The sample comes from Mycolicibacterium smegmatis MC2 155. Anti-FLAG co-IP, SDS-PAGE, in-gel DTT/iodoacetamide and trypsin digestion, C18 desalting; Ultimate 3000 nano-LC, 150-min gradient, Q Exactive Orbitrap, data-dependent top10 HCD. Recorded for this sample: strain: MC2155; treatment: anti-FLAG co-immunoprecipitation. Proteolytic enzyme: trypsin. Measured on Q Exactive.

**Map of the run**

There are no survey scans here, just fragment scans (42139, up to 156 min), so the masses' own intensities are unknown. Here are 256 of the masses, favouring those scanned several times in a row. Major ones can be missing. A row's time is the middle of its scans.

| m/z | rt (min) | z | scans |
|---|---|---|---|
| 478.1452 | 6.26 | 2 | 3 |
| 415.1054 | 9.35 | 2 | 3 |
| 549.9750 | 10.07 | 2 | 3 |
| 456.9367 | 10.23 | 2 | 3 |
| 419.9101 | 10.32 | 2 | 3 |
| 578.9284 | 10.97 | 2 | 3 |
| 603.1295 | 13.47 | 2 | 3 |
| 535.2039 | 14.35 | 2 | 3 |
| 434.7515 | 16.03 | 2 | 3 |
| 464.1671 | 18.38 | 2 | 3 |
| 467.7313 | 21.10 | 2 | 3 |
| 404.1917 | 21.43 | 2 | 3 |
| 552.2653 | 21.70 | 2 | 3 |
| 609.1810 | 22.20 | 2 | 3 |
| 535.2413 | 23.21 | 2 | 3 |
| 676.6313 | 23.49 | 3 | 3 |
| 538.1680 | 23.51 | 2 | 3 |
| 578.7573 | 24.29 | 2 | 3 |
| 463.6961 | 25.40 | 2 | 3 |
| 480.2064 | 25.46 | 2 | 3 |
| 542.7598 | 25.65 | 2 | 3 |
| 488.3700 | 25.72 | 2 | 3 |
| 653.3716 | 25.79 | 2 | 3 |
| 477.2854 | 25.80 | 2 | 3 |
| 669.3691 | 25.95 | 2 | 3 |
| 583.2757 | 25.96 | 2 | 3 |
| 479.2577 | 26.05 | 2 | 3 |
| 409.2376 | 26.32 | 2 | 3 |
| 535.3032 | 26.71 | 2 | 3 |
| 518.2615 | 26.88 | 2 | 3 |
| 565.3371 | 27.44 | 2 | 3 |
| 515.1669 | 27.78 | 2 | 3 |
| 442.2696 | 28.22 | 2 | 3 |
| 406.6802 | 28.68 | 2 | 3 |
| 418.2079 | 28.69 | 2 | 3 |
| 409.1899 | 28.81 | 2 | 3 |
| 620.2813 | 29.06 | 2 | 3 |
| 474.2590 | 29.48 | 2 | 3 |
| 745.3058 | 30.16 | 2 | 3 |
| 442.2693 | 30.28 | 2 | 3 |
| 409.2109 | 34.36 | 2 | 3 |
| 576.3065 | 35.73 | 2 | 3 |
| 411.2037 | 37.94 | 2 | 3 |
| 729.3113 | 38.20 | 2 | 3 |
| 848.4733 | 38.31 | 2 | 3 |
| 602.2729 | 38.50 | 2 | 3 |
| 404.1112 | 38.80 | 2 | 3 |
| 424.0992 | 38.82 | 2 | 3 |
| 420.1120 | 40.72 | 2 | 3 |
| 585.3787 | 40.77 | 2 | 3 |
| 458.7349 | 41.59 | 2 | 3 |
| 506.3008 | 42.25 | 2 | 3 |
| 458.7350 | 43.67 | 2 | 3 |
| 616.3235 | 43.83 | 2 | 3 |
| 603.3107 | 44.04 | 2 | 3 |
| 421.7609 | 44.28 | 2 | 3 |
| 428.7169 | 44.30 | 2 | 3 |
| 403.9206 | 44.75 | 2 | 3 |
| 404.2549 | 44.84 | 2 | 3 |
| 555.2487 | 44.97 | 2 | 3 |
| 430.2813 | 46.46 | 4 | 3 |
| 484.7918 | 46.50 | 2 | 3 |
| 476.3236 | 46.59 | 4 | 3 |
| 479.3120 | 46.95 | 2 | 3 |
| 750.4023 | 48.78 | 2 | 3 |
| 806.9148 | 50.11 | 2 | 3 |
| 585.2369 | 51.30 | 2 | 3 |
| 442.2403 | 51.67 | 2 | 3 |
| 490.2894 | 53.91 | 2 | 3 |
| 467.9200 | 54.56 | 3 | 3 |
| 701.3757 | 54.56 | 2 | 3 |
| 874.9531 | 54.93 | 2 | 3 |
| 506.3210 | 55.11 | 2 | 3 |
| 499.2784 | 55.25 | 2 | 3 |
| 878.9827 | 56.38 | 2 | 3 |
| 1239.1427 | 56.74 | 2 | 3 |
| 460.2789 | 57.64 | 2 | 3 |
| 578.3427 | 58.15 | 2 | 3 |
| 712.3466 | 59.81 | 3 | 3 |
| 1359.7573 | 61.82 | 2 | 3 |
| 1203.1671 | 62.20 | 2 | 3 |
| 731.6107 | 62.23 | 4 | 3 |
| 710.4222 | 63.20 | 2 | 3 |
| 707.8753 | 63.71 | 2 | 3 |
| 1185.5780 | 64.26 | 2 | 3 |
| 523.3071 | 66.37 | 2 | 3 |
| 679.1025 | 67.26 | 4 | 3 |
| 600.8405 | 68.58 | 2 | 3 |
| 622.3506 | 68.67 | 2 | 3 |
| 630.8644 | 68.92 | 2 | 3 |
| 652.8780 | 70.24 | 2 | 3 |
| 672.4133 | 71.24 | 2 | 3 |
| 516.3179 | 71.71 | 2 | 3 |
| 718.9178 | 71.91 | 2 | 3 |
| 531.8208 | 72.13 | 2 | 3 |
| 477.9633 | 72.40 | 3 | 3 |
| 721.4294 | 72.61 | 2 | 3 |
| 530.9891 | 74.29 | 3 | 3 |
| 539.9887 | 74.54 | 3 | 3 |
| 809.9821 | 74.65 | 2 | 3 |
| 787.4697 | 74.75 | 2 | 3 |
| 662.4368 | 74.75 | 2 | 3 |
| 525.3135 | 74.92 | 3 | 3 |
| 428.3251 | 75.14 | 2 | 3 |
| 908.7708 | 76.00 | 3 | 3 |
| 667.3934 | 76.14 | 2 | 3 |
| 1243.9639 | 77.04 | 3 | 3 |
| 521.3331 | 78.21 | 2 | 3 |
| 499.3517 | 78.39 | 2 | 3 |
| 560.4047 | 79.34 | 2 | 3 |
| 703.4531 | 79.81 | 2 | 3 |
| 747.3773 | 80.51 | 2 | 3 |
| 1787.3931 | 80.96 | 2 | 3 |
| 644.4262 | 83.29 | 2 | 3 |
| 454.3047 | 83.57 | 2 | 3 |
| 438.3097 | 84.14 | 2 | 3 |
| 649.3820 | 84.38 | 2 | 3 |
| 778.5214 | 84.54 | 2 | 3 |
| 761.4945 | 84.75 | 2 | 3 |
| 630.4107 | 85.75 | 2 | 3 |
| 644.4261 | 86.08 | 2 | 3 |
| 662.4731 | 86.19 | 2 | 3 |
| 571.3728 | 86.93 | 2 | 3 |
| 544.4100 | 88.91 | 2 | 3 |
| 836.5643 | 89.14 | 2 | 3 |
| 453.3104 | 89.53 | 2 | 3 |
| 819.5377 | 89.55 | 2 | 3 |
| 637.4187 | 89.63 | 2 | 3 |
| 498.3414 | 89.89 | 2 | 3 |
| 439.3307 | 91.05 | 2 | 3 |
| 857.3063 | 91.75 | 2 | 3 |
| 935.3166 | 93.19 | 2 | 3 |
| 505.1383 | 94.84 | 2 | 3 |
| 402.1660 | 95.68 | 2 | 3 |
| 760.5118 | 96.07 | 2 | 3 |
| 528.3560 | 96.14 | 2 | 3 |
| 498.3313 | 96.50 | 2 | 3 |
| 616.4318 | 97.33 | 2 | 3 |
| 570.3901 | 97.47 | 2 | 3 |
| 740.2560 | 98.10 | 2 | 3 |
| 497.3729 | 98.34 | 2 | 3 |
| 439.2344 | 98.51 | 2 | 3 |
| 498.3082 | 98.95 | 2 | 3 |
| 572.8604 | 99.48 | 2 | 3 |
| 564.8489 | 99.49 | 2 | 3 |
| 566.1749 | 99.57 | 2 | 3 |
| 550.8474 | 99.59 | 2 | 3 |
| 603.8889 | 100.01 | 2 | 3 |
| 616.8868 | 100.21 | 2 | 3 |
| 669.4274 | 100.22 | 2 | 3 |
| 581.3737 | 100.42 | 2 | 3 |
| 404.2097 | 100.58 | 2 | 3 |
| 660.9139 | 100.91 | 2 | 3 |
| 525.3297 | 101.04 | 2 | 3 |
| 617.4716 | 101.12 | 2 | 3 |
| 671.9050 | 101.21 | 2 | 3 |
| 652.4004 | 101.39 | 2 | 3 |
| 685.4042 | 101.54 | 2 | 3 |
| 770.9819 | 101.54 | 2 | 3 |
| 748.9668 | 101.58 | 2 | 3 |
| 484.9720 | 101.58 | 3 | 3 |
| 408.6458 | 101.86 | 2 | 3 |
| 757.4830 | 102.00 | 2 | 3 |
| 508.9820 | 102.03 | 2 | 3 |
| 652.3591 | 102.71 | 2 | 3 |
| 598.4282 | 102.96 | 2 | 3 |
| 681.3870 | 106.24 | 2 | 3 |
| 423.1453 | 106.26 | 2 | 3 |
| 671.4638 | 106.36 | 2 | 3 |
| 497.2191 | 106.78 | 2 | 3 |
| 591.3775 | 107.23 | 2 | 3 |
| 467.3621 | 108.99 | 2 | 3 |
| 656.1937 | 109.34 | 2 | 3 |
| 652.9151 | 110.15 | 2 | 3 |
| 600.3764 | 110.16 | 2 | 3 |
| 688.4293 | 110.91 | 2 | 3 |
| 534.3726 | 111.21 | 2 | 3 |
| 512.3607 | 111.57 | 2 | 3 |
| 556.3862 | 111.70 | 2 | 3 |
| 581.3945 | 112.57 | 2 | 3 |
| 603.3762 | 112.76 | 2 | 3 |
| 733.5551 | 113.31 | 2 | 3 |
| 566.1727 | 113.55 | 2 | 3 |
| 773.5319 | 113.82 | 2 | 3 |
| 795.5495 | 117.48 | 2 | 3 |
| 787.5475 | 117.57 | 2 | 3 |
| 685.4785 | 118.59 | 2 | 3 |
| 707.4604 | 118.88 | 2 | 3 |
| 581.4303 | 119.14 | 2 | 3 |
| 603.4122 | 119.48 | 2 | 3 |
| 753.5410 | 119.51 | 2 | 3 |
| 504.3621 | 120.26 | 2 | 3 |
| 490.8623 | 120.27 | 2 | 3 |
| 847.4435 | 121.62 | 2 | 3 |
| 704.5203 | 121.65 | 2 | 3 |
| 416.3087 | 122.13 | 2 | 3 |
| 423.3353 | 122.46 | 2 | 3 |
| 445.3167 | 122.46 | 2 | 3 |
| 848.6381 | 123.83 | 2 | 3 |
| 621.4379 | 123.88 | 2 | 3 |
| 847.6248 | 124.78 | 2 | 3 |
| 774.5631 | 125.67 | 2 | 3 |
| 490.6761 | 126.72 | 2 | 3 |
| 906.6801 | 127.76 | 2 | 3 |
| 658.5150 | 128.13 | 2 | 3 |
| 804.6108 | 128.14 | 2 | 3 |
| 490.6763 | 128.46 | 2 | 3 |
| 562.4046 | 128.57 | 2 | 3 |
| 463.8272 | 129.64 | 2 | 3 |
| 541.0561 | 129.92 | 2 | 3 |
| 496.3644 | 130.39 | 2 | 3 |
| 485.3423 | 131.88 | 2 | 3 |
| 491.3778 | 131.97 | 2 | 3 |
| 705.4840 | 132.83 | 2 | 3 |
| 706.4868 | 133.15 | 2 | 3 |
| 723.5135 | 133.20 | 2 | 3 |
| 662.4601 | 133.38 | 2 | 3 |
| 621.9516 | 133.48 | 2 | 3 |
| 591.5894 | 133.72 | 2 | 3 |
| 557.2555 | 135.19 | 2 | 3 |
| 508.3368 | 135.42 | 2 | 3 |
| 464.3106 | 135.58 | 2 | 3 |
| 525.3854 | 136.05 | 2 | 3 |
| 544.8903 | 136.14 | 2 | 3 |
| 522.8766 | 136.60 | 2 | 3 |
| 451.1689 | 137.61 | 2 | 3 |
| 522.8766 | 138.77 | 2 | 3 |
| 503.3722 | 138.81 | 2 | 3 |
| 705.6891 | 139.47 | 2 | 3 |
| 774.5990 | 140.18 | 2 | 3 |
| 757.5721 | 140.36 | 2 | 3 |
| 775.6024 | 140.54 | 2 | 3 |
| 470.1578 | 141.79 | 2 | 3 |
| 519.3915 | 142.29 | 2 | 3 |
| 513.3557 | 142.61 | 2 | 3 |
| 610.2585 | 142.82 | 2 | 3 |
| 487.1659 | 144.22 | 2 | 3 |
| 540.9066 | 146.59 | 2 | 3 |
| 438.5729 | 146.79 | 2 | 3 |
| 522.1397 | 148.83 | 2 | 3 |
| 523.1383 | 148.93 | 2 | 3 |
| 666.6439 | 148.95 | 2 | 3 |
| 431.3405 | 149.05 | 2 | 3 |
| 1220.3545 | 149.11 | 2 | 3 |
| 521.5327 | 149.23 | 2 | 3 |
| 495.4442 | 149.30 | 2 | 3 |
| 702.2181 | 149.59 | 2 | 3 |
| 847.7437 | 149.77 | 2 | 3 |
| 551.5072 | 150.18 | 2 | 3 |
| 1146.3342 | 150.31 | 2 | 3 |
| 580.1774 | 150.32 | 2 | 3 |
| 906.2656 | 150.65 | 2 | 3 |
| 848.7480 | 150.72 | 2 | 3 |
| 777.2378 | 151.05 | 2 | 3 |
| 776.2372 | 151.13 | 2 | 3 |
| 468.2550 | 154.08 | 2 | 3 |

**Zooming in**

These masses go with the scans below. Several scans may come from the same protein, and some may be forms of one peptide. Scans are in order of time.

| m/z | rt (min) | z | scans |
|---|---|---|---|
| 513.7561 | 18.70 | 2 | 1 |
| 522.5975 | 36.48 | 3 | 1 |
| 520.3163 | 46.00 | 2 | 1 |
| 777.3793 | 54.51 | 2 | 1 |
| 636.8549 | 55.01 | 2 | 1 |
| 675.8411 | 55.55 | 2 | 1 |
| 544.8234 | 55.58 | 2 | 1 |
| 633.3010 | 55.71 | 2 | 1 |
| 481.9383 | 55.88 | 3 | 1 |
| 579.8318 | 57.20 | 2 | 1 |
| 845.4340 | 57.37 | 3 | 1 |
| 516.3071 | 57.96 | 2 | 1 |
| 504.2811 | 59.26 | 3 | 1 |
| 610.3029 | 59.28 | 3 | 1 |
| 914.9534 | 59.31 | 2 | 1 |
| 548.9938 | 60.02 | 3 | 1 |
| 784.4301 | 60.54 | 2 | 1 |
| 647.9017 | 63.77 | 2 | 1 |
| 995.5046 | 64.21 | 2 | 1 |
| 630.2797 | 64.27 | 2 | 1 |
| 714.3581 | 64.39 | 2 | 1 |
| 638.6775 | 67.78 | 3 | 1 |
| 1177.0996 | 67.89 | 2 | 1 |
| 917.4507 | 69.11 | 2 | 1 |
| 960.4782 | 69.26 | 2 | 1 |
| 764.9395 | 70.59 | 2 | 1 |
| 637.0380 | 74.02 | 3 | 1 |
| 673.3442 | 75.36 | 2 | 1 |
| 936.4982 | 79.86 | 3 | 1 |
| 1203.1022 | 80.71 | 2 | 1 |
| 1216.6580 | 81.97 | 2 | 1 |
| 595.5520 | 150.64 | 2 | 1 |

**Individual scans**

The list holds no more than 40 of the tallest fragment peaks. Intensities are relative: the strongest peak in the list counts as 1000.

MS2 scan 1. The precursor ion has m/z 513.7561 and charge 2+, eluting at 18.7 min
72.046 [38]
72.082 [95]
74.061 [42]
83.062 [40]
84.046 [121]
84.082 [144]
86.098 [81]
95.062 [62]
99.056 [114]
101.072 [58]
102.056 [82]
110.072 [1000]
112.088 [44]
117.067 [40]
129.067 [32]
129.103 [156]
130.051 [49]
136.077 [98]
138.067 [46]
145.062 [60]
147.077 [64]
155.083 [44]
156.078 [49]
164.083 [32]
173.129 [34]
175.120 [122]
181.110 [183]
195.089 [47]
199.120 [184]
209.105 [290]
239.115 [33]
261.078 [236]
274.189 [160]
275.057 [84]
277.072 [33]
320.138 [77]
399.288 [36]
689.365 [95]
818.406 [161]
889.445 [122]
Interpreted peaks:
175.120 → y1
274.189 → y2
689.365 → y7
818.406 → y8
889.445 → y9
209.105 → b2
320.138 → b3-H2O
181.110 → a2
101.072 → int(AG-CO)
129.067 → int(AG)
72.082 → Imm-V
84.046 → Imm-E-H2O
102.056 → Imm-E
110.072 → Imm-H
112.088 → Imm-R-NH3
First choice: HAESAGAEVR
Confidence in the match: 0.99
From: Geranylgeranyl reductase (MSMEI_0998, I7G7T9)

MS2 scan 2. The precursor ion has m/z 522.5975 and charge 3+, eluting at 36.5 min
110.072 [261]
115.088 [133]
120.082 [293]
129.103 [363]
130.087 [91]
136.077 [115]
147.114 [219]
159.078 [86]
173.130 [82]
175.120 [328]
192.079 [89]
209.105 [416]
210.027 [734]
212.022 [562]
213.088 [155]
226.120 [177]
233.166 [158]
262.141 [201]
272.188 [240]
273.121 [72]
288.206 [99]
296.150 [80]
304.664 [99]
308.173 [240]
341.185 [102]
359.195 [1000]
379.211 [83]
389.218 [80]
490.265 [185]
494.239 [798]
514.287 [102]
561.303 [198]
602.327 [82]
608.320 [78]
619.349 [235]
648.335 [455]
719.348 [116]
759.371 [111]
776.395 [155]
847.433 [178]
Interpreted peaks:
175.120 → y1
389.218 → y3
490.265 → y4
561.303 → y5
648.335 → y6
776.395 → y7
847.433 → y8
209.105 → b2
308.173 → b3
379.211 → b4
494.239 → b5
296.150 → b6 2+
719.348 → b7
273.121 → y2-NH3
759.371 → y7-NH3
159.078 → int(SA)
213.088 → int(DP)
226.120 → int(PQ)
359.195 → int(SATV)
110.072 → Imm-H
First choice: AHVADPQAQSATVDR
Confidence in the match: 0.99
From: ATP synthase subunit b-delta (atpFH, A0R203)

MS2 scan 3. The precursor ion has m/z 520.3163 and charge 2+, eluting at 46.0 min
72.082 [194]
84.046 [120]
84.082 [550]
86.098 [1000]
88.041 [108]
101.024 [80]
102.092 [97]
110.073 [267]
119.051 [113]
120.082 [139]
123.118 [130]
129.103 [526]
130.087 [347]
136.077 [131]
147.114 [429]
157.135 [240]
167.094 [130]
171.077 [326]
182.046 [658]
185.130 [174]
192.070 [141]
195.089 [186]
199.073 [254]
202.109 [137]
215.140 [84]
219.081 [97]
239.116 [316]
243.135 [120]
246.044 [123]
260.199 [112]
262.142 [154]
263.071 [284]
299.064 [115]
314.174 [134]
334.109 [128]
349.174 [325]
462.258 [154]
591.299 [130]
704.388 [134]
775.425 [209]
Interpreted peaks:
147.114 → y1
260.199 → y2
239.116 → b2
129.103 → y1-H2O
130.087 → y1-NH3
72.082 → Imm-V
84.082 → Imm-K-NH3
86.098 → Imm-L/I
88.041 → Imm-D
110.073 → Imm-H
First choice: THLDTVLLK
Confidence in the match: 0.90
From: Geranylgeranyl reductase (MSMEI_0998, I7G7T9)
Probable co-eluting peptide: DM[Oxidation]ALELSDK, 2+, precursor 519.25. Ions: y2 262.142, b2 263.071, b3 334.109, y3 349.174, y4 462.258, y5 591.299, y6 704.388

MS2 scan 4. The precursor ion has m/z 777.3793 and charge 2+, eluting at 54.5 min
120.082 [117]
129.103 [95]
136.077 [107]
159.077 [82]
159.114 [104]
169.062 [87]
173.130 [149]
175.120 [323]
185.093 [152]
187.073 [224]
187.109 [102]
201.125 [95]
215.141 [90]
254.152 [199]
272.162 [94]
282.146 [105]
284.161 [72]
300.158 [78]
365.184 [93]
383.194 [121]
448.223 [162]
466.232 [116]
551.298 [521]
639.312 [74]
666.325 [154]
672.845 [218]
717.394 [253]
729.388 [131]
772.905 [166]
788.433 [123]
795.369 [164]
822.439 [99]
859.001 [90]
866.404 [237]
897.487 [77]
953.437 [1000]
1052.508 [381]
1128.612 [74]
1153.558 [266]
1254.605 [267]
Interpreted peaks:
175.120 → y1
551.298 → y5
666.325 → y6
795.369 → y7
866.404 → y8
953.437 → y9
1052.508 → y10
1153.558 → y11
1254.605 → y12
187.073 → b2
300.158 → b3
169.062 → b2-H2O
282.146 → b3-H2O
383.194 → b4-H2O
159.077 → a2
272.162 → a3
159.114 → int(VS-CO)
173.130 → int(TV-CO)
187.109 → int(VS)
201.125 → int(TV)
215.141 → int(IT)
120.082 → Imm-F
First choice: EGITTVSAEDFASAR
Confidence in the match: 0.99
From: Homoserine dehydrogenase (MSMEG_4957, A0R221)

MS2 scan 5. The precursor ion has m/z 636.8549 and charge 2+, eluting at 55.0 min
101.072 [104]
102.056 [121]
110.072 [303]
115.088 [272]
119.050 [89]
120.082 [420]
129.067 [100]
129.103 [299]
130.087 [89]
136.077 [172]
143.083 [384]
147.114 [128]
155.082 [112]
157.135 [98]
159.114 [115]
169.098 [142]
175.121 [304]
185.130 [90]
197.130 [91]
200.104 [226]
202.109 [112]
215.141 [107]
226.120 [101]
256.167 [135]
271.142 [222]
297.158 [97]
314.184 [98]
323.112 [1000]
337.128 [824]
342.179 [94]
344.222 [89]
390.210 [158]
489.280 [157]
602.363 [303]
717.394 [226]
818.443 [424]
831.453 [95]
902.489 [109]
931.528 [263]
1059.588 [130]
Interpreted peaks:
175.121 → y1
390.210 → y4
489.280 → y5
602.363 → y6
717.394 → y7
818.443 → y8
931.528 → y9
1059.588 → y11
143.083 → b2
271.142 → b4
342.179 → b5
115.088 → a2
314.184 → a5
200.104 → int(AAG)
First choice: AAAGALTDLVSAGR
Confidence in the match: 0.99
From: Lhr helicase/ probable uracil glycosylase (lhr, A0QT91)

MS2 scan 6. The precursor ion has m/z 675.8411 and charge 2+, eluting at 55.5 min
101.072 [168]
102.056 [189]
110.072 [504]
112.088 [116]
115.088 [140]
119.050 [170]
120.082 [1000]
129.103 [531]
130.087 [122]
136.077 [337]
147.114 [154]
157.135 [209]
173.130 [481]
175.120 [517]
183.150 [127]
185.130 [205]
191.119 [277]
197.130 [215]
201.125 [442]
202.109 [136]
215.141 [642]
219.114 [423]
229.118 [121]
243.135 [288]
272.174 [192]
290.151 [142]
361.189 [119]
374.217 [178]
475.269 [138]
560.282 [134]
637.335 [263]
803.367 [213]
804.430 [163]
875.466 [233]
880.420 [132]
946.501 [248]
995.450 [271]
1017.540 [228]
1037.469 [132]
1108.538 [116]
Interpreted peaks:
175.120 → y1
374.217 → y3
560.282 → y5
803.367 → y8
1037.469 → y10
201.125 → b2
173.130 → a2
101.072 → Imm-Q
112.088 → Imm-R-NH3
120.082 → Imm-F
First choice: SLLSFGADADAQR
Confidence in the match: 0.99
From: Lhr helicase/ probable uracil glycosylase (lhr, A0QT91)

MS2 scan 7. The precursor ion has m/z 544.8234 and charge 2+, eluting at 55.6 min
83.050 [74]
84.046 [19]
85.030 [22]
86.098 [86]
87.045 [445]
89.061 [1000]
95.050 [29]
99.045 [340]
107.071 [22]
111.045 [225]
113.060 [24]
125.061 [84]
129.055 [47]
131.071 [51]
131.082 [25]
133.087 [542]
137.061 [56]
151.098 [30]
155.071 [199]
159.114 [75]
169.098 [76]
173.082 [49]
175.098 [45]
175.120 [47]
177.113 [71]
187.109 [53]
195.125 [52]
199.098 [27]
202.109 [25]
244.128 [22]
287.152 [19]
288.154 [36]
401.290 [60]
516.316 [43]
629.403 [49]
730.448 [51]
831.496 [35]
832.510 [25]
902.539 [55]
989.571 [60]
Interpreted peaks:
175.120 → y1
401.290 → y3
516.316 → y4
629.403 → y5
730.448 → y6
831.496 → y7
902.539 → y8
989.571 → y9
187.109 → b2
169.098 → b2-H2O
159.114 → a2
86.098 → Imm-L/I
First choice: VSATTLDLLR
Confidence in the match: 0.99
From: ATP synthase subunit b-delta (atpFH, A0R203)

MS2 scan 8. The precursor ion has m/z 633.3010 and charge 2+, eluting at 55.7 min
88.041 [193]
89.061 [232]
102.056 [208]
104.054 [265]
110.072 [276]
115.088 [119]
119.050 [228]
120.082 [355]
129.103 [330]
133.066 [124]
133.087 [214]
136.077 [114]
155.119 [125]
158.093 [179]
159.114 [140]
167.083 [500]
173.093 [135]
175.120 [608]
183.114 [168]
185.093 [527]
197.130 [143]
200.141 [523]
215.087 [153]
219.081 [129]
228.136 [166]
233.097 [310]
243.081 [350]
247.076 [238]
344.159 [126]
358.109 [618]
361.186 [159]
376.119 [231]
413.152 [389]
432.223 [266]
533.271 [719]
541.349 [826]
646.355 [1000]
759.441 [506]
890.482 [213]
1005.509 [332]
Interpreted peaks:
175.120 → y1
361.186 → y3
432.223 → y4
533.271 → y5
646.355 → y6
759.441 → y7
890.482 → y8
1005.509 → y9
376.119 → b3
158.093 → y1-NH3
344.159 → y3-NH3
243.081 → b2-H2O
358.109 → b3-H2O
102.056 → a1
233.097 → a2
173.093 → int(TA)
219.081 → int(MD-CO)
247.076 → int(MD)
88.041 → Imm-D
104.054 → Imm-M
First choice: EMDMLLTAGER
Confidence in the match: 0.99
From: Aspartokinase (ask, I7GFK4)

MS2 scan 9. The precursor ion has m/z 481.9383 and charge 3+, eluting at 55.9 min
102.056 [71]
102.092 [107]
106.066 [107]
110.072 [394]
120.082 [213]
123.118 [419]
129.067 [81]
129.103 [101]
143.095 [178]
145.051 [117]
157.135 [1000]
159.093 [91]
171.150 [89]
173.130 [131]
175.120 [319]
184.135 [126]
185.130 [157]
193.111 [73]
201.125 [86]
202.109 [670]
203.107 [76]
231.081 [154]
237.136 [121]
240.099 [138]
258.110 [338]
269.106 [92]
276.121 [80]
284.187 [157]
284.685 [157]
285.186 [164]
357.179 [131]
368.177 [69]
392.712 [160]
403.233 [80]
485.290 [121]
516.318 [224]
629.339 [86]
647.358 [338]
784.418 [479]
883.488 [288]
Interpreted peaks:
175.120 → y1
784.418 → b7
392.712 → b7 2+
883.488 → b8
102.056 → Imm-E
First choice: QIADRVTVLSEGR
Confidence in the match: 0.40
Other contenders: anything else [0.60]
From: ABC transporter ATP-binding protein (MSMEG_3056, A0QWT4), if the peptide is right

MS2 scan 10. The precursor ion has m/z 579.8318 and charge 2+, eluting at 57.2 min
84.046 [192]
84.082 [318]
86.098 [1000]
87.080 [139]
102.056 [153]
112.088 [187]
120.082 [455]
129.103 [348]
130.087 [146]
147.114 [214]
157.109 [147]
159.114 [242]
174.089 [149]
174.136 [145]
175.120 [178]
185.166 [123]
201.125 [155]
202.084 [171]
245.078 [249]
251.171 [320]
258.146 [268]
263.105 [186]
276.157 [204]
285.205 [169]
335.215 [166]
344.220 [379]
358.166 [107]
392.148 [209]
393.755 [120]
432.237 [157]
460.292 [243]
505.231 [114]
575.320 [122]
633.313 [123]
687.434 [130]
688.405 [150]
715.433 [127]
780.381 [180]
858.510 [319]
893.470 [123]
Interpreted peaks:
175.120 → y1
460.292 → y4
575.320 → y5
688.405 → y6
858.510 → y8
202.084 → b2
157.109 → y1-H2O
174.089 → a2
86.098 → Imm-L/I
112.088 → Imm-R-NH3
First choice: NSVGLLDLATR
Confidence in the match: 0.99
From: Fatty-acid-CoA ligase FadD6 (fadD6, I7GER0)

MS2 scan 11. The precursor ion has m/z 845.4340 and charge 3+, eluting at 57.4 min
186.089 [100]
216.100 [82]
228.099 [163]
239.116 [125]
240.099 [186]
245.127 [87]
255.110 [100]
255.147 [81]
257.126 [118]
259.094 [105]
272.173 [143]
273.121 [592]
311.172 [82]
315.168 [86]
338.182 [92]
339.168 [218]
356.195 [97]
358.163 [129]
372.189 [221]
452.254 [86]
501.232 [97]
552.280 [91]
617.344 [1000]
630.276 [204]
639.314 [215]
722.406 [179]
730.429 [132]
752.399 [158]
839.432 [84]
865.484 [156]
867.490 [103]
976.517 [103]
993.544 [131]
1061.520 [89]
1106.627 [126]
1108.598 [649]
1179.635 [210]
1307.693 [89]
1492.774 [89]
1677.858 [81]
Interpreted peaks: none
First choice: no confident match

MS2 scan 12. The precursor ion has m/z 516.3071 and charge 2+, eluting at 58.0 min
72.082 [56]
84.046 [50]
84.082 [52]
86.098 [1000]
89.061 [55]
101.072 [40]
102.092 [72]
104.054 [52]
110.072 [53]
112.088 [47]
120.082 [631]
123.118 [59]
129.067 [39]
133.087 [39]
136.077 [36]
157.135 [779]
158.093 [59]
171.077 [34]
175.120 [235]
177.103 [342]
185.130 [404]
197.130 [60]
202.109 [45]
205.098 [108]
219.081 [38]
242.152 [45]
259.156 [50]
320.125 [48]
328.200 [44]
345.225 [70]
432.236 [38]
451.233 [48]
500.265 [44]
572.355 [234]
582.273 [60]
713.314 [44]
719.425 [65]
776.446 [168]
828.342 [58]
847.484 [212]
Interpreted peaks:
175.120 → y1
345.225 → y3
572.355 → y6
719.425 → y7
776.446 → y8
847.484 → y9
185.130 → b2
158.093 → y1-NH3
328.200 → y3-NH3
157.135 → a2
101.072 → int(AG-CO)
129.067 → int(AG)
177.103 → int(GF-CO)
205.098 → int(GF)
242.152 → int(LAG)
86.098 → Imm-L/I
112.088 → Imm-R-NH3
120.082 → Imm-F
First choice: ALAGFGGLGLR
Confidence in the match: 0.99
From: Fatty-acid-CoA ligase FadD6 (fadD6, I7GER0)

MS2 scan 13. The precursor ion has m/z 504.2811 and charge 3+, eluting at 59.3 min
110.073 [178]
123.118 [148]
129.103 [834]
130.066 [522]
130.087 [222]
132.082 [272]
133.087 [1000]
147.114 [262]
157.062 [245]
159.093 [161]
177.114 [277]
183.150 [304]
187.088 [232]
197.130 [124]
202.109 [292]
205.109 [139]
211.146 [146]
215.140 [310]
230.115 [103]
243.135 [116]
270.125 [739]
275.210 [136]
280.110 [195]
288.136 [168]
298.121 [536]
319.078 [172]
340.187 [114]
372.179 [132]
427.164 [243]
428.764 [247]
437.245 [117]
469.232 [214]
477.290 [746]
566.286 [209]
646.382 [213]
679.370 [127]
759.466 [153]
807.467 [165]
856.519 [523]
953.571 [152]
Interpreted peaks:
147.114 → y1
275.210 → y2
646.382 → y5
759.466 → y6
856.519 → y7
428.764 → y7 2+
953.571 → y8
477.290 → y8 2+
129.103 → y1-H2O
130.087 → y1-NH3
298.121 → b2-H2O
427.164 → b3-H2O
288.136 → a2
340.187 → int(ELP)
372.179 → int(IEE)
437.245 → int(ELPP)
469.232 → int(PIEE)
566.286 → int(PPIEE)
679.370 → int(PPIEEL)
159.093 → Imm-W
First choice: EWELPPIEELKK
Confidence in the match: 0.99
From: Geranylgeranyl reductase (MSMEI_0998, I7G7T9)

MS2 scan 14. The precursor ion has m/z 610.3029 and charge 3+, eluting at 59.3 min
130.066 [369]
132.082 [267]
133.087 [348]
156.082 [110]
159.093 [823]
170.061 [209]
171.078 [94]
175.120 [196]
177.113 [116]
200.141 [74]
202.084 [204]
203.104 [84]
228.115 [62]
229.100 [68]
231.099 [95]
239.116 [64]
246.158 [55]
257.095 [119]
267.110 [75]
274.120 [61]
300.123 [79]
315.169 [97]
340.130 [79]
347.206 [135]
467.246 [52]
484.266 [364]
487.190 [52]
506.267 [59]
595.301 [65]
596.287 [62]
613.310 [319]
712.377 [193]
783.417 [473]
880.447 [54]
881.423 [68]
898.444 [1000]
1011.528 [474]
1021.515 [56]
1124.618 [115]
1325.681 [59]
Interpreted peaks:
175.120 → y1
246.158 → y2
347.206 → y3
484.266 → y4
613.310 → y5
712.377 → y6
783.417 → y7
898.444 → y8
1011.528 → y9
506.267 → y9 2+
1124.618 → y10
1325.681 → y12
274.120 → b2
595.301 → y5-H2O
596.287 → y5-NH3
881.423 → y8-NH3
202.084 → int(SN)
203.104 → int(TE-CO)
231.099 → int(TE)
239.116 → int(HT)
267.110 → int(EH)
315.169 → int(SNL)
159.093 → Imm-W
First choice: WSTESNLIDAVEHTAR
Confidence in the match: 0.99
From: ATP synthase subunit b-delta (atpFH, A0R203)

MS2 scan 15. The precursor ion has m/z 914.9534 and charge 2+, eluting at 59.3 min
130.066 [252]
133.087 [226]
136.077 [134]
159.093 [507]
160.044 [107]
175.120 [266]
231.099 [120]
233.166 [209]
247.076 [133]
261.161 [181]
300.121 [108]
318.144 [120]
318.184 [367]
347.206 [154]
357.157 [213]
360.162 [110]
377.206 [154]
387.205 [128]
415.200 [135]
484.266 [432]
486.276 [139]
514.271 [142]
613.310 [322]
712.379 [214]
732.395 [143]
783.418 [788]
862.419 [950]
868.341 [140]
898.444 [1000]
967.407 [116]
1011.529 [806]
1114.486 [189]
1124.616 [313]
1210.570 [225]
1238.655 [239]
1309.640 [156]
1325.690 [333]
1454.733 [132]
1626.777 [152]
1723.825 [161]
The same neutral mass as scan 14, at another charge and at about the same time. Shared peaks include that scan's y4, y5, y6, y7, y8, y9, y10 and y12.
Interpreted peaks:
175.120 → y1
347.206 → y3
484.266 → y4
613.310 → y5
712.379 → y6
783.418 → y7
898.444 → y8
1011.529 → y9
1124.616 → y10
1238.655 → y11
1325.690 → y12
1454.733 → y13
357.157 → b3-H2O
231.099 → int(TE)
159.093 → Imm-W
First choice: WSTESNLIDAVEHTAR
Confidence in the match: 0.99
From: ATP synthase subunit b-delta (atpFH, A0R203)

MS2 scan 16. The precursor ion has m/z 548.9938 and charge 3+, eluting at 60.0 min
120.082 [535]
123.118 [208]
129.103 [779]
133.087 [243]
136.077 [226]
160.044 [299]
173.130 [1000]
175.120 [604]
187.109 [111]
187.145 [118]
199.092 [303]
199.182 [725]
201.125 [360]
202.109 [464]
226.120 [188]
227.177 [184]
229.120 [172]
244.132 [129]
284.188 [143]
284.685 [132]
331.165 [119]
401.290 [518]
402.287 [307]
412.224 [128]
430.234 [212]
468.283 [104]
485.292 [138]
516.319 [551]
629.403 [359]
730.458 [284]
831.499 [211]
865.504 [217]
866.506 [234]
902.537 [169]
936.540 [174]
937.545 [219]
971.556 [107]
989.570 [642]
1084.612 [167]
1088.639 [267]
Relative to scan 7, this peptide measures about 556.33 Da heavier. Shared peaks include that scan's y1, y3, y4, y5, y6, y7, y8 and y9.
Interpreted peaks:
175.120 → y1
401.290 → y3
516.319 → y4
629.403 → y5
730.458 → y6
831.499 → y7
902.537 → y8
989.570 → y9
1088.639 → y10
227.177 → b2
971.556 → y9-H2O
199.182 → a2
331.165 → int(SDK)
430.234 → int(SDKV)
First choice: LLSDKVSATTLDLLR
Confidence in the match: 0.99
From: ATP synthase subunit b-delta (atpFH, A0R203)

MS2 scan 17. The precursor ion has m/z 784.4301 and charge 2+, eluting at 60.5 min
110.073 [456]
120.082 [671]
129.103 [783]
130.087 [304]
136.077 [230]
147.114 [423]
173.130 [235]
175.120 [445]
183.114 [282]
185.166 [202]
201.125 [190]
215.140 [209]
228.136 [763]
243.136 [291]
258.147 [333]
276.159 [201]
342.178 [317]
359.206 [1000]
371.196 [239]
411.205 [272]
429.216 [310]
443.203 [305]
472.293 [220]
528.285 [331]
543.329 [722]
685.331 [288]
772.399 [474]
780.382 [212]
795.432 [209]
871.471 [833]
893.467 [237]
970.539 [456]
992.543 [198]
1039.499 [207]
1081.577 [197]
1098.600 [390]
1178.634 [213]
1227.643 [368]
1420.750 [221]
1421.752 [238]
Interpreted peaks:
175.120 → y1
359.206 → y3
472.293 → y4
543.329 → y5
772.399 → y7
871.471 → y8
970.539 → y9
1098.600 → y10
1227.643 → y11
228.136 → b3
342.178 → y3-NH3
1081.577 → y10-NH3
215.140 → int(LE-CO)
243.136 → int(LE)
371.196 → int(LEQ)
First choice: GAVLEQVVNDALPSR
Confidence in the match: 0.99
From: Trigger factor (tig, A0R199)

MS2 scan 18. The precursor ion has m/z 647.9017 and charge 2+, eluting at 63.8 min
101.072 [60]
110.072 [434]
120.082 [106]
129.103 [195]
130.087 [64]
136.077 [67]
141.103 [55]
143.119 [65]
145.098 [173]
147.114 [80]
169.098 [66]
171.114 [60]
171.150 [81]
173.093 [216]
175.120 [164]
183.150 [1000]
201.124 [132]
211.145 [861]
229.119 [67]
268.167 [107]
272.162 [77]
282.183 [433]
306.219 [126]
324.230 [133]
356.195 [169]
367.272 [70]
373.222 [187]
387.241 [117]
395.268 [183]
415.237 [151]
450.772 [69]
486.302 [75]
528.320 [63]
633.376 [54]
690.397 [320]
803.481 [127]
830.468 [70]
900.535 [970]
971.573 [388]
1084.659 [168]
Interpreted peaks:
175.120 → y1
373.222 → y3
486.302 → y4
633.376 → y5
690.397 → y6
803.481 → y7
900.535 → y8
450.772 → y8 2+
971.573 → y9
1084.659 → y10
211.145 → b2
324.230 → b3
395.268 → b4
356.195 → y3-NH3
306.219 → b3-H2O
183.150 → a2
367.272 → a4
141.103 → int(AP-CO)
143.119 → int(IG-CO)
169.098 → int(AP)
171.114 → int(IG)
268.167 → int(PIG)
282.183 → int(PIA)
415.237 → int(PIGF)
528.320 → int(PIGFI)
120.082 → Imm-F
First choice: LPIAPIGFIPTR
Confidence in the match: 0.99
From: Homoserine dehydrogenase (MSMEG_4957, A0R221)

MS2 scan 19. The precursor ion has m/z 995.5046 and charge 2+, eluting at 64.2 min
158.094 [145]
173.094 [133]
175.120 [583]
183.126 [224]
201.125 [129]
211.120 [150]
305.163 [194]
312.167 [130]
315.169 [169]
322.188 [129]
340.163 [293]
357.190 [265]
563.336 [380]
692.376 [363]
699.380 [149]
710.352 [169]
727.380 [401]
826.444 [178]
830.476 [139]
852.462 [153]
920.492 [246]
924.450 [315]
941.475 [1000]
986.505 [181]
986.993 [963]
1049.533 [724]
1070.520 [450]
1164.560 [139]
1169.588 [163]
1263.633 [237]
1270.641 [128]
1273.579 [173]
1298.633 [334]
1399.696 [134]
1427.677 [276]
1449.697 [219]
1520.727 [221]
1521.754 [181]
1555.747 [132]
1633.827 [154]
Interpreted peaks:
175.120 → y1
322.188 → y2
563.336 → y4
692.376 → y5
920.492 → y7
1049.533 → y8
1164.560 → y9
1263.633 → y10
1449.697 → y12
1520.727 → y13
1633.827 → y14
357.190 → b3
727.380 → b7
826.444 → b8
941.475 → b9
1070.520 → b10
1169.588 → b11
1298.633 → b12
1427.677 → b13
1555.747 → b14
158.094 → y1-NH3
305.163 → y2-NH3
211.120 → b2-NH3
340.163 → b3-NH3
710.352 → b7-NH3
924.450 → b9-NH3
699.380 → a7
1270.641 → a12
986.505 → p-H2O 2+
986.993 → p-NH3 2+
First choice: RAEIAGEVDEVEEQLFR
Confidence in the match: 0.99
From: ATP synthase subunit b-delta (atpFH, A0R203)

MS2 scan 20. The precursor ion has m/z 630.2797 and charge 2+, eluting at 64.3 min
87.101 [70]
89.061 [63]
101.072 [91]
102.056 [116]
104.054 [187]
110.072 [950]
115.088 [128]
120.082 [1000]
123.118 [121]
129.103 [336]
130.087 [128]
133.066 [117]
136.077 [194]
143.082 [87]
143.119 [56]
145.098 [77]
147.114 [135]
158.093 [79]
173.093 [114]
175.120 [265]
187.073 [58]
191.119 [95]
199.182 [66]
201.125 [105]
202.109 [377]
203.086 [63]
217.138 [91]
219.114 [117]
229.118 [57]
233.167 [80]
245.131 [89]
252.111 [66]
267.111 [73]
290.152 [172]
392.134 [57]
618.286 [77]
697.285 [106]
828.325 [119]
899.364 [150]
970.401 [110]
Interpreted peaks:
175.120 → y1
697.285 → y5
828.325 → y6
899.364 → y7
970.401 → y8
143.082 → b2
290.152 → b3
158.093 → y1-NH3
115.088 → a2
392.134 → int(MME)
102.056 → Imm-E
104.054 → Imm-M
120.082 → Imm-F
First choice: AAFAAMMEMMR
Confidence in the match: 0.99
From: Alpha/beta-fold C-C bond hydrolase (MSMEI_2827, I7G7R3)

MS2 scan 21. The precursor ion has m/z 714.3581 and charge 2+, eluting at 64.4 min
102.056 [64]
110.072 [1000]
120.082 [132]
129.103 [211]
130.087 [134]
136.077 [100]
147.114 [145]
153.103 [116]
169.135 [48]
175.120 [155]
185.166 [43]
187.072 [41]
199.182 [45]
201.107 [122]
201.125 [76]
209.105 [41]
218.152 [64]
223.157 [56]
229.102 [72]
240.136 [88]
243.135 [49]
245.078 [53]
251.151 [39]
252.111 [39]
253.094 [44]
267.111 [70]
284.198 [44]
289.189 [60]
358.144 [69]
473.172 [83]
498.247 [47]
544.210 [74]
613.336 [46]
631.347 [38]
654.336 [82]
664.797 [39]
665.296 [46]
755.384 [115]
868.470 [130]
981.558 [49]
Interpreted peaks:
175.120 → y1
498.247 → y4
654.336 → y6
755.384 → y7
868.470 → y8
981.558 → y9
102.056 → Imm-E
110.072 → Imm-H
First choice: MEDAILTGVAHDR
Confidence in the match: 0.99
From: Aspartokinase (ask, I7GFK4)

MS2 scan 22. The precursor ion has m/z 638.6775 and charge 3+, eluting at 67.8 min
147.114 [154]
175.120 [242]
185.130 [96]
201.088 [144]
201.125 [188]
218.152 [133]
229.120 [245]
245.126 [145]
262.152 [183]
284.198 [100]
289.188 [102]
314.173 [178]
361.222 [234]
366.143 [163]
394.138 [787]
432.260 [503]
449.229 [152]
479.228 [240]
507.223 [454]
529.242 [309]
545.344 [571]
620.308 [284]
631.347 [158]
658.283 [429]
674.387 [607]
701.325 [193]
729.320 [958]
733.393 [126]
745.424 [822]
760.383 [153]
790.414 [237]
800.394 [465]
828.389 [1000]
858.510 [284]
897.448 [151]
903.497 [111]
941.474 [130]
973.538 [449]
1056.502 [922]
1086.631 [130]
Interpreted peaks:
175.120 → y1
262.152 → y2
361.222 → y3
432.260 → y4
545.344 → y5
674.387 → y6
745.424 → y7
858.510 → y8
973.538 → y9
1086.631 → y10
529.242 → b5
658.283 → b6
729.320 → b7
828.389 → b8
941.474 → b9
1056.502 → b10
245.126 → y2-NH3
701.325 → a7
800.394 → a8
185.130 → int(LA)
201.088 → int(EA)
201.125 → int(ID-CO)
229.120 → int(ID)
284.198 → int(AVI)
314.173 → int(LAE)
First choice: GERADEAVIDLAELAVSR
Confidence in the match: 0.90
From: ATP synthase subunit b-delta (atpFH, A0R203)

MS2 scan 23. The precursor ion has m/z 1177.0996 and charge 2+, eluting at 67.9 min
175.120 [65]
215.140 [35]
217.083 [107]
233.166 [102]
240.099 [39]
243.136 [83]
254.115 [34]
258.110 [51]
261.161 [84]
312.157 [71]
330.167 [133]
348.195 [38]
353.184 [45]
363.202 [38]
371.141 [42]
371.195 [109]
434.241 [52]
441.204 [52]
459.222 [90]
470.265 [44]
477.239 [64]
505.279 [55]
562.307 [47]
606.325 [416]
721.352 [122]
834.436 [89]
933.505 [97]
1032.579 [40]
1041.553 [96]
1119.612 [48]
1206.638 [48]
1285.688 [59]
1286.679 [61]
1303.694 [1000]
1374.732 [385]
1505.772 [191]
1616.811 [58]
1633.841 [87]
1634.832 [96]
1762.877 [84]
Interpreted peaks:
175.120 → y1
363.202 → y3
434.241 → y4
505.279 → y5
606.325 → y6
721.352 → y7
834.436 → y8
933.505 → y9
1032.579 → y10
1119.612 → y11
1206.638 → y12
1303.694 → y13
1374.732 → y14
1505.772 → y15
1633.841 → y16
1762.877 → y17
261.161 → b2
348.195 → b3
477.239 → b4
1285.688 → y13-H2O
1286.679 → y13-NH3
1616.811 → y16-NH3
459.222 → b4-H2O
233.166 → a2
215.140 → int(EL-CO)
217.083 → int(SE)
240.099 → int(EQ-H2O)
243.136 → int(EL)
258.110 → int(EQ)
312.157 → int(LSE-H2O)
330.167 → int(LSE)
353.184 → int(LEQ-H2O)
371.195 → int(LEQ)
470.265 → int(PSSVV)
1634.832 → y16 iso1
First choice: FLSELEQMAPSSVVIDTAATSR selected as M+1
Confidence in the match: 0.99
From: ATP synthase subunit b-delta (atpFH, A0R203)

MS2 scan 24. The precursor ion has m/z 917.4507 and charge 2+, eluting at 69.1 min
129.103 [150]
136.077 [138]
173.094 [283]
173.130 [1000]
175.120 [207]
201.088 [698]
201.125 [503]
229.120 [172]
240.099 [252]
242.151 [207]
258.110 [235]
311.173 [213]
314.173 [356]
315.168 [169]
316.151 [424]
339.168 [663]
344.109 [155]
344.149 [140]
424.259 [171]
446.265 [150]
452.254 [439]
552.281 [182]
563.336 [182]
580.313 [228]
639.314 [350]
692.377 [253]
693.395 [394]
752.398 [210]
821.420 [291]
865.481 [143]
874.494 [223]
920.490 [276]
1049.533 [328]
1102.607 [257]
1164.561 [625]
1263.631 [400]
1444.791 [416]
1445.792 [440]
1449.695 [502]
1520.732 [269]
Against scan 19, this peptide measures about 156.11 Da lighter. Shared peaks include that scan's y4, y5, y7, y8, y9, y10, y12 and y13. Moved by the same mass: that scan's b3 to 201.088 (b2 here).
Interpreted peaks:
175.120 → y1
563.336 → y4
692.377 → y5
821.420 → y6
920.490 → y7
1049.533 → y8
1164.561 → y9
1263.631 → y10
1449.695 → y12
1520.732 → y13
201.088 → b2
314.173 → b3
173.094 → a2
240.099 → int(AGE-H2O)
242.151 → int(IAG)
258.110 → int(AGE)
344.149 → int(EVD)
First choice: AEIAGEVDEVEEQLFR
Confidence in the match: 0.99
From: ATP synthase subunit b-delta (atpFH, A0R203)

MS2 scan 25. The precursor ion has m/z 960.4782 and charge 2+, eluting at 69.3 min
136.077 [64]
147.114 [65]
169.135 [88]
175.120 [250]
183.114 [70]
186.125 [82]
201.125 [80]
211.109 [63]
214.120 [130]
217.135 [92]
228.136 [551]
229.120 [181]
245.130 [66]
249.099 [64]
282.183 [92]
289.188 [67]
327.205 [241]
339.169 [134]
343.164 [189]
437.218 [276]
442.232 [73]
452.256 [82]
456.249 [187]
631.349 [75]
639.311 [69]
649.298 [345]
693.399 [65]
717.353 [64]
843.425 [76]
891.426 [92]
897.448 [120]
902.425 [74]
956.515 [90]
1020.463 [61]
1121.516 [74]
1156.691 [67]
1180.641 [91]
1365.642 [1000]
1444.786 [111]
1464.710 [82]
Interpreted peaks:
175.120 → y1
437.218 → y3
649.298 → y5
891.426 → y7
1020.463 → y8
1121.516 → y9
1365.642 → y11
1464.710 → y12
228.136 → b2
327.205 → b3
456.249 → b4
211.109 → b2-NH3
186.125 → int(NV-CO)
201.125 → int(VE-CO)
214.120 → int(NV)
217.135 → int(PF-CO)
229.120 → int(VE)
245.130 → int(PF)
343.164 → int(NVE)
442.232 → int(NVEV)
717.353 → int(PFTELE)
First choice: INVEVPFTELEPDFDR
Confidence in the match: 0.99
From: Trigger factor (tig, A0R199)

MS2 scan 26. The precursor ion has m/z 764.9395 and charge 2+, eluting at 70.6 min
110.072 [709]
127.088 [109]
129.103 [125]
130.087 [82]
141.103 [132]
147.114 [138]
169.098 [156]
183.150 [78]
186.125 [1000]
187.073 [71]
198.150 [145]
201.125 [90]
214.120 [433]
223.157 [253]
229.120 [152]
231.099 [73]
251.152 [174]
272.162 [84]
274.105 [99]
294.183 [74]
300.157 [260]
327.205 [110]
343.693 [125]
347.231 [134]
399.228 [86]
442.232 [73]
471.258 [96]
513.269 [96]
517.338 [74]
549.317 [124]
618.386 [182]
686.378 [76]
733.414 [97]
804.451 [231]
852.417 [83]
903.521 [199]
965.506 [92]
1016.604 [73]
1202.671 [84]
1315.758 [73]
Interpreted peaks:
147.114 → y1
347.231 → y3
517.338 → y5
618.386 → y6
733.414 → y7
804.451 → y8
903.521 → y9
1016.604 → y10
1202.671 → y12
1315.758 → y13
214.120 → b2
327.205 → b3
442.232 → b4
513.269 → b5
129.103 → y1-H2O
130.087 → y1-NH3
186.125 → a2
187.073 → int(DA)
201.125 → int(TV)
229.120 → int(LD)
272.162 → int(TGL)
274.105 → int(DTG)
300.157 → int(LDA)
399.228 → int(VLDA)
First choice: NVLDALVADTGLTVK
Confidence in the match: 0.99
From: Uncharacterized protein (MSMEI_3231, I7GAY8)

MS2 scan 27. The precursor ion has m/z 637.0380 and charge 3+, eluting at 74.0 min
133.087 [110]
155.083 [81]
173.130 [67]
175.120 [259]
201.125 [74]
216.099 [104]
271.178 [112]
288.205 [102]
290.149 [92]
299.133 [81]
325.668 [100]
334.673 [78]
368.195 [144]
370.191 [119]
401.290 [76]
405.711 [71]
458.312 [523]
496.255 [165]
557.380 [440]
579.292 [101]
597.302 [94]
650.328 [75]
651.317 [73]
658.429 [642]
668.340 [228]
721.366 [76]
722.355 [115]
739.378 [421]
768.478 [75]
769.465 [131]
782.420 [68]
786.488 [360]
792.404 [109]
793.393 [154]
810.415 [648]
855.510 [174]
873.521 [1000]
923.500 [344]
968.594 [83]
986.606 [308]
Interpreted peaks:
175.120 → y1
288.205 → y2
401.290 → y3
458.312 → y4
557.380 → y5
658.429 → y6
786.488 → y7
873.521 → y8
986.606 → y9
155.083 → b2
368.195 → b4
496.255 → b5
597.302 → b6
668.340 → b7
739.378 → b8
810.415 → b9
923.500 → b10
271.178 → y2-NH3
768.478 → y7-H2O
769.465 → y7-NH3
855.510 → y8-H2O
968.594 → y9-H2O
579.292 → b6-H2O
650.328 → b7-H2O
651.317 → b7-NH3
721.366 → b8-H2O
722.355 → b8-NH3
792.404 → b9-H2O
793.393 → b9-NH3
782.420 → a9
173.130 → int(LS-CO)
201.125 → int(LS)
216.099 → int(SQ)
First choice: PGVNQTAAALLSQTVGLLR
Confidence in the match: 0.99
From: ATP synthase subunit b-delta (atpFH, A0R203)

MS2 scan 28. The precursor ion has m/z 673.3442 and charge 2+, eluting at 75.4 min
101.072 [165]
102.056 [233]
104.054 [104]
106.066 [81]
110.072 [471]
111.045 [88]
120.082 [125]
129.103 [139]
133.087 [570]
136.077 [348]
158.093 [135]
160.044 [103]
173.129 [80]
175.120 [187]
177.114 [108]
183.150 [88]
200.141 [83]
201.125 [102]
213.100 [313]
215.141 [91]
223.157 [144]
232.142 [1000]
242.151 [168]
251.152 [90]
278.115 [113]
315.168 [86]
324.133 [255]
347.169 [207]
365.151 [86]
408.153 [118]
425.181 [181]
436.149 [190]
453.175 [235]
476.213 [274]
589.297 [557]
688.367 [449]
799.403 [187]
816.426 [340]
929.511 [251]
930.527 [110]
Interpreted peaks: none
First choice: not identified

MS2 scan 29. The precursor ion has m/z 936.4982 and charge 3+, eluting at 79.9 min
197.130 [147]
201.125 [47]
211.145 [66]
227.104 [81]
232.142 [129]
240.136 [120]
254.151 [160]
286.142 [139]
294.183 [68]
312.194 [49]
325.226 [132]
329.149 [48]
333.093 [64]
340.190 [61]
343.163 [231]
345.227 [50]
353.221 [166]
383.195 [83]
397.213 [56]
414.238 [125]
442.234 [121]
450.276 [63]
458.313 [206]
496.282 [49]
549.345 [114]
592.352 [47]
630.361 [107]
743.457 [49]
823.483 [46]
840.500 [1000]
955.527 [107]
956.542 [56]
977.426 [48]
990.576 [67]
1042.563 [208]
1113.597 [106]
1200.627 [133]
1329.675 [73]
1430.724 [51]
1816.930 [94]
Interpreted peaks:
232.142 → y2
345.227 → y3
458.313 → y4
630.361 → y6
840.500 → y8
955.527 → y9
1042.563 → y10
1113.597 → y11
1200.627 → y12
1329.675 → y13
1430.724 → y14
1816.930 → y18
286.142 → b3
343.163 → b4
442.234 → b5
990.576 → b11
414.238 → a5
197.130 → int(VP)
211.145 → int(PL)
240.136 → int(PAA)
254.151 → int(GVP)
294.183 → int(PVP)
353.221 → int(GVPV)
383.195 → int(DPLG)
450.276 → int(PVPVG)
496.282 → int(PLGDL)
549.345 → int(PVPVGV)
First choice: DGIGVPVPVGVPAAFTESASDPLGDLIGR selected as M+1
Confidence in the match: 0.99
From: Lhr helicase/ probable uracil glycosylase (lhr, A0QT91)

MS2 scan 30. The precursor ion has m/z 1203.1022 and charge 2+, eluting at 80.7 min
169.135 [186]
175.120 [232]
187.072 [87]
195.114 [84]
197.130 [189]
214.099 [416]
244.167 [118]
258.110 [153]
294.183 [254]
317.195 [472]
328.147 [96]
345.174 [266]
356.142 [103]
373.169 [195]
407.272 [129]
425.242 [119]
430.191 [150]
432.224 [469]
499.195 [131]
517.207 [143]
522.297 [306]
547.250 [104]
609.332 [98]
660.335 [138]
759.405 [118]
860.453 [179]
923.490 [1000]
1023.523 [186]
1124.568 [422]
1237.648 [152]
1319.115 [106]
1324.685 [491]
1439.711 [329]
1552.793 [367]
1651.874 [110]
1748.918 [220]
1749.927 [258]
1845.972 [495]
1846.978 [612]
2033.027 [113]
Interpreted peaks:
175.120 → y1
317.195 → y3
432.224 → y4
547.250 → y5
660.335 → y6
759.405 → y7
860.453 → y8
1023.523 → y9
1124.568 → y10
1237.648 → y11
1324.685 → y12
1439.711 → y13
1552.793 → y14
1651.874 → y15
1748.918 → y16
1845.972 → y17
923.490 → y17 2+
373.169 → b2
430.191 → b3
345.174 → a2
169.135 → int(PV-CO)
187.072 → int(GE)
195.114 → int(PP)
197.130 → int(PV)
258.110 → int(DAA)
294.183 → int(PPV)
425.242 → int(PVLD)
522.297 → int(PPVLD)
609.332 → int(PPVLDS)
1749.927 → y16 iso1
1846.978 → y17 iso1
First choice: WWGEPPVLDSITYTVLDDAAR selected as M+1
Confidence in the match: 0.99
From: Bacterial extracellular solute-binding protein, family protein 5 (MSMEG_4999, A0R261)

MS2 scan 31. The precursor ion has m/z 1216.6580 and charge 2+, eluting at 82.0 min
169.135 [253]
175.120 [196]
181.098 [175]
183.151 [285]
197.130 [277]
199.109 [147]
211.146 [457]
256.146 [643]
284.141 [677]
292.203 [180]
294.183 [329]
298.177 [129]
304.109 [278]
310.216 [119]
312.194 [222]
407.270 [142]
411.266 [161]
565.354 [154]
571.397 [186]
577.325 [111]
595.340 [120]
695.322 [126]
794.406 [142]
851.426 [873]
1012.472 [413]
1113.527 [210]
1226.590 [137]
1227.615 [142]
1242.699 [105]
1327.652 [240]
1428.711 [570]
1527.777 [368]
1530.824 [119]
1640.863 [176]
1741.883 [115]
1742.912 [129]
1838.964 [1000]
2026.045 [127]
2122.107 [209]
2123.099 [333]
Interpreted peaks:
175.120 → y1
571.397 → y5
1242.699 → y11
1640.863 → y14-NH3
1428.711 → b13-NH3
First choice: ALPVTYAGQTWWAAVEDIGLLR selected as M+2
Confidence in the match: 0.40
Other contenders: M[Oxidation]RAPRPHAAGLNSAIALLEEAAR selected as M+1 [0.05]; anything else [0.55]
Different peptides fit this precursor.
From: Lhr helicase/ probable uracil glycosylase (lhr, A0QT91), if the peptide is right

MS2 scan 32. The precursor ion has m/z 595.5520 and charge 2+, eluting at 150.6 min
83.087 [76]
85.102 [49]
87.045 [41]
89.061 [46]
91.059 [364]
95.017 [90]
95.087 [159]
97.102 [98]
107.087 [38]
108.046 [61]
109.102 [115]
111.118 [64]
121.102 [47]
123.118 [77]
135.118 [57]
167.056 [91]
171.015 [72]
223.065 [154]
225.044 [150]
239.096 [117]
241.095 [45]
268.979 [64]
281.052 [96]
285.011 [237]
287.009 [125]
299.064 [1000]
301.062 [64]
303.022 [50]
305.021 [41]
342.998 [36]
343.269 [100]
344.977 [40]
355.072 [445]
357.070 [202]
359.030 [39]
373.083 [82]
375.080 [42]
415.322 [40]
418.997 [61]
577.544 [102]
Interpreted peaks: none
First choice: none found

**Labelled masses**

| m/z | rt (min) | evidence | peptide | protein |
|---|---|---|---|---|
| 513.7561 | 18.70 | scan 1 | HAESAGAEVR | Geranylgeranyl reductase (I7G7T9) |
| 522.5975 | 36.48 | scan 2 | AHVADPQAQSATVDR | atpFH |
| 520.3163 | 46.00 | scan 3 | THLDTVLLK | Geranylgeranyl reductase (I7G7T9) |
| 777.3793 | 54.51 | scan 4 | EGITTVSAEDFASAR | Homoserine dehydrogenase (A0R221) |
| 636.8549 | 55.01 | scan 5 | AAAGALTDLVSAGR | lhr |
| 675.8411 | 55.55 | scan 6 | SLLSFGADADAQR | lhr |
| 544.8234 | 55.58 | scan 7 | VSATTLDLLR | atpFH |
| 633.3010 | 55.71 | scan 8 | EMDMLLTAGER | ask |
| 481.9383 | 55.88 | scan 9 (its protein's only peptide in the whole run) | QIADRVTVLSEGR (only a guess) | ABC transporter ATP-binding protein (A0QWT4), if the peptide is right (rests on one peptide) |
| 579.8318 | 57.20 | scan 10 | NSVGLLDLATR | fadD6 |
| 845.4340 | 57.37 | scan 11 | unassigned | - |
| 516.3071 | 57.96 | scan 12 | ALAGFGGLGLR | fadD6 |
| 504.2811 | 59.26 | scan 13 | EWELPPIEELKK | Geranylgeranyl reductase (I7G7T9) |
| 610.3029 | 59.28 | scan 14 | WSTESNLIDAVEHTAR | atpFH |
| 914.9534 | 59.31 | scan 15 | WSTESNLIDAVEHTAR | atpFH |
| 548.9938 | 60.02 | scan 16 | LLSDKVSATTLDLLR | atpFH |
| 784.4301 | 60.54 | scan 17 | GAVLEQVVNDALPSR | tig |
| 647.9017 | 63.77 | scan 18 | LPIAPIGFIPTR | Homoserine dehydrogenase (A0R221) |
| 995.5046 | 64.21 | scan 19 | RAEIAGEVDEVEEQLFR | atpFH |
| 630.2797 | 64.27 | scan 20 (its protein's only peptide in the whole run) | AAFAAMMEMMR | Alpha/beta-fold C-C bond hydrolase (I7G7R3) (rests on one peptide) |
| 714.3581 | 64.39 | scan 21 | MEDAILTGVAHDR | ask |
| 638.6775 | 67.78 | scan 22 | GERADEAVIDLAELAVSR | atpFH |
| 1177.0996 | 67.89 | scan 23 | FLSELEQMAPSSVVIDTAATSR selected as M+1 | atpFH |
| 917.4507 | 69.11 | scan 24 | AEIAGEVDEVEEQLFR | atpFH |
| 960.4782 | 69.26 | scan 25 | INVEVPFTELEPDFDR | tig |
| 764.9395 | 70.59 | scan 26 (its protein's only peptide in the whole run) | NVLDALVADTGLTVK | Uncharacterized protein (I7GAY8) (rests on one peptide) |
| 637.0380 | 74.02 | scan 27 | PGVNQTAAALLSQTVGLLR | atpFH |
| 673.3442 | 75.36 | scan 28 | unassigned | - |
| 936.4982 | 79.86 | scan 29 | DGIGVPVPVGVPAAFTESASDPLGDLIGR selected as M+1 | lhr |
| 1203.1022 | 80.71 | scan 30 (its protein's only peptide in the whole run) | WWGEPPVLDSITYTVLDDAAR selected as M+1 | Bacterial extracellular solute-binding protein, family protein 5 (A0R261) (rests on one peptide) |
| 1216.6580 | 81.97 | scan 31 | ALPVTYAGQTWWAAVEDIGLLR selected as M+2 (only a guess) | lhr, if the peptide is right |
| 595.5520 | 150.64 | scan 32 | unassigned | - |

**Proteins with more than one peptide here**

- Scans 1, 3 and 13: 3 peptides of Geranylgeranyl reductase (MSMEI_0998, I7G7T9). These scans cover residues 102-120 and 253-264 of its 395 residues.
- Scans 2, 7, 14, 15, 16, 19, 22, 23, 24 and 27: 9 peptides of ATP synthase subunit b-delta (atpFH, A0R203). These scans cover residues 135-171, 240-254, 261-276, 282-298 and 335-371 of its 445 residues.
- Scans 4 and 18: 2 peptides of Homoserine dehydrogenase (MSMEG_4957, A0R221). These scans cover residues 226-240 and 341-352 of its 439 residues.
- Scans 5, 6 and 29: 3 peptides of Lhr helicase/ probable uracil glycosylase (lhr, A0QT91). These scans cover residues 979-1007 and 1436-1462 of its 1507 residues. Scan 31 may belong here too.
- Scans 8 and 21: 2 peptides of Aspartokinase (ask, I7GFK4). These scans cover residues 65-75 and 250-262 of its 421 residues.
- Scans 10 and 12: 2 peptides of Fatty-acid-CoA ligase FadD6 (fadD6, I7GER0). These scans cover residues 9-19 and 222-232 of its 592 residues.
- Scans 17 and 25: 2 peptides of Trigger factor (tig, A0R199). These scans cover residues 15-30 and 61-75 of its 469 residues.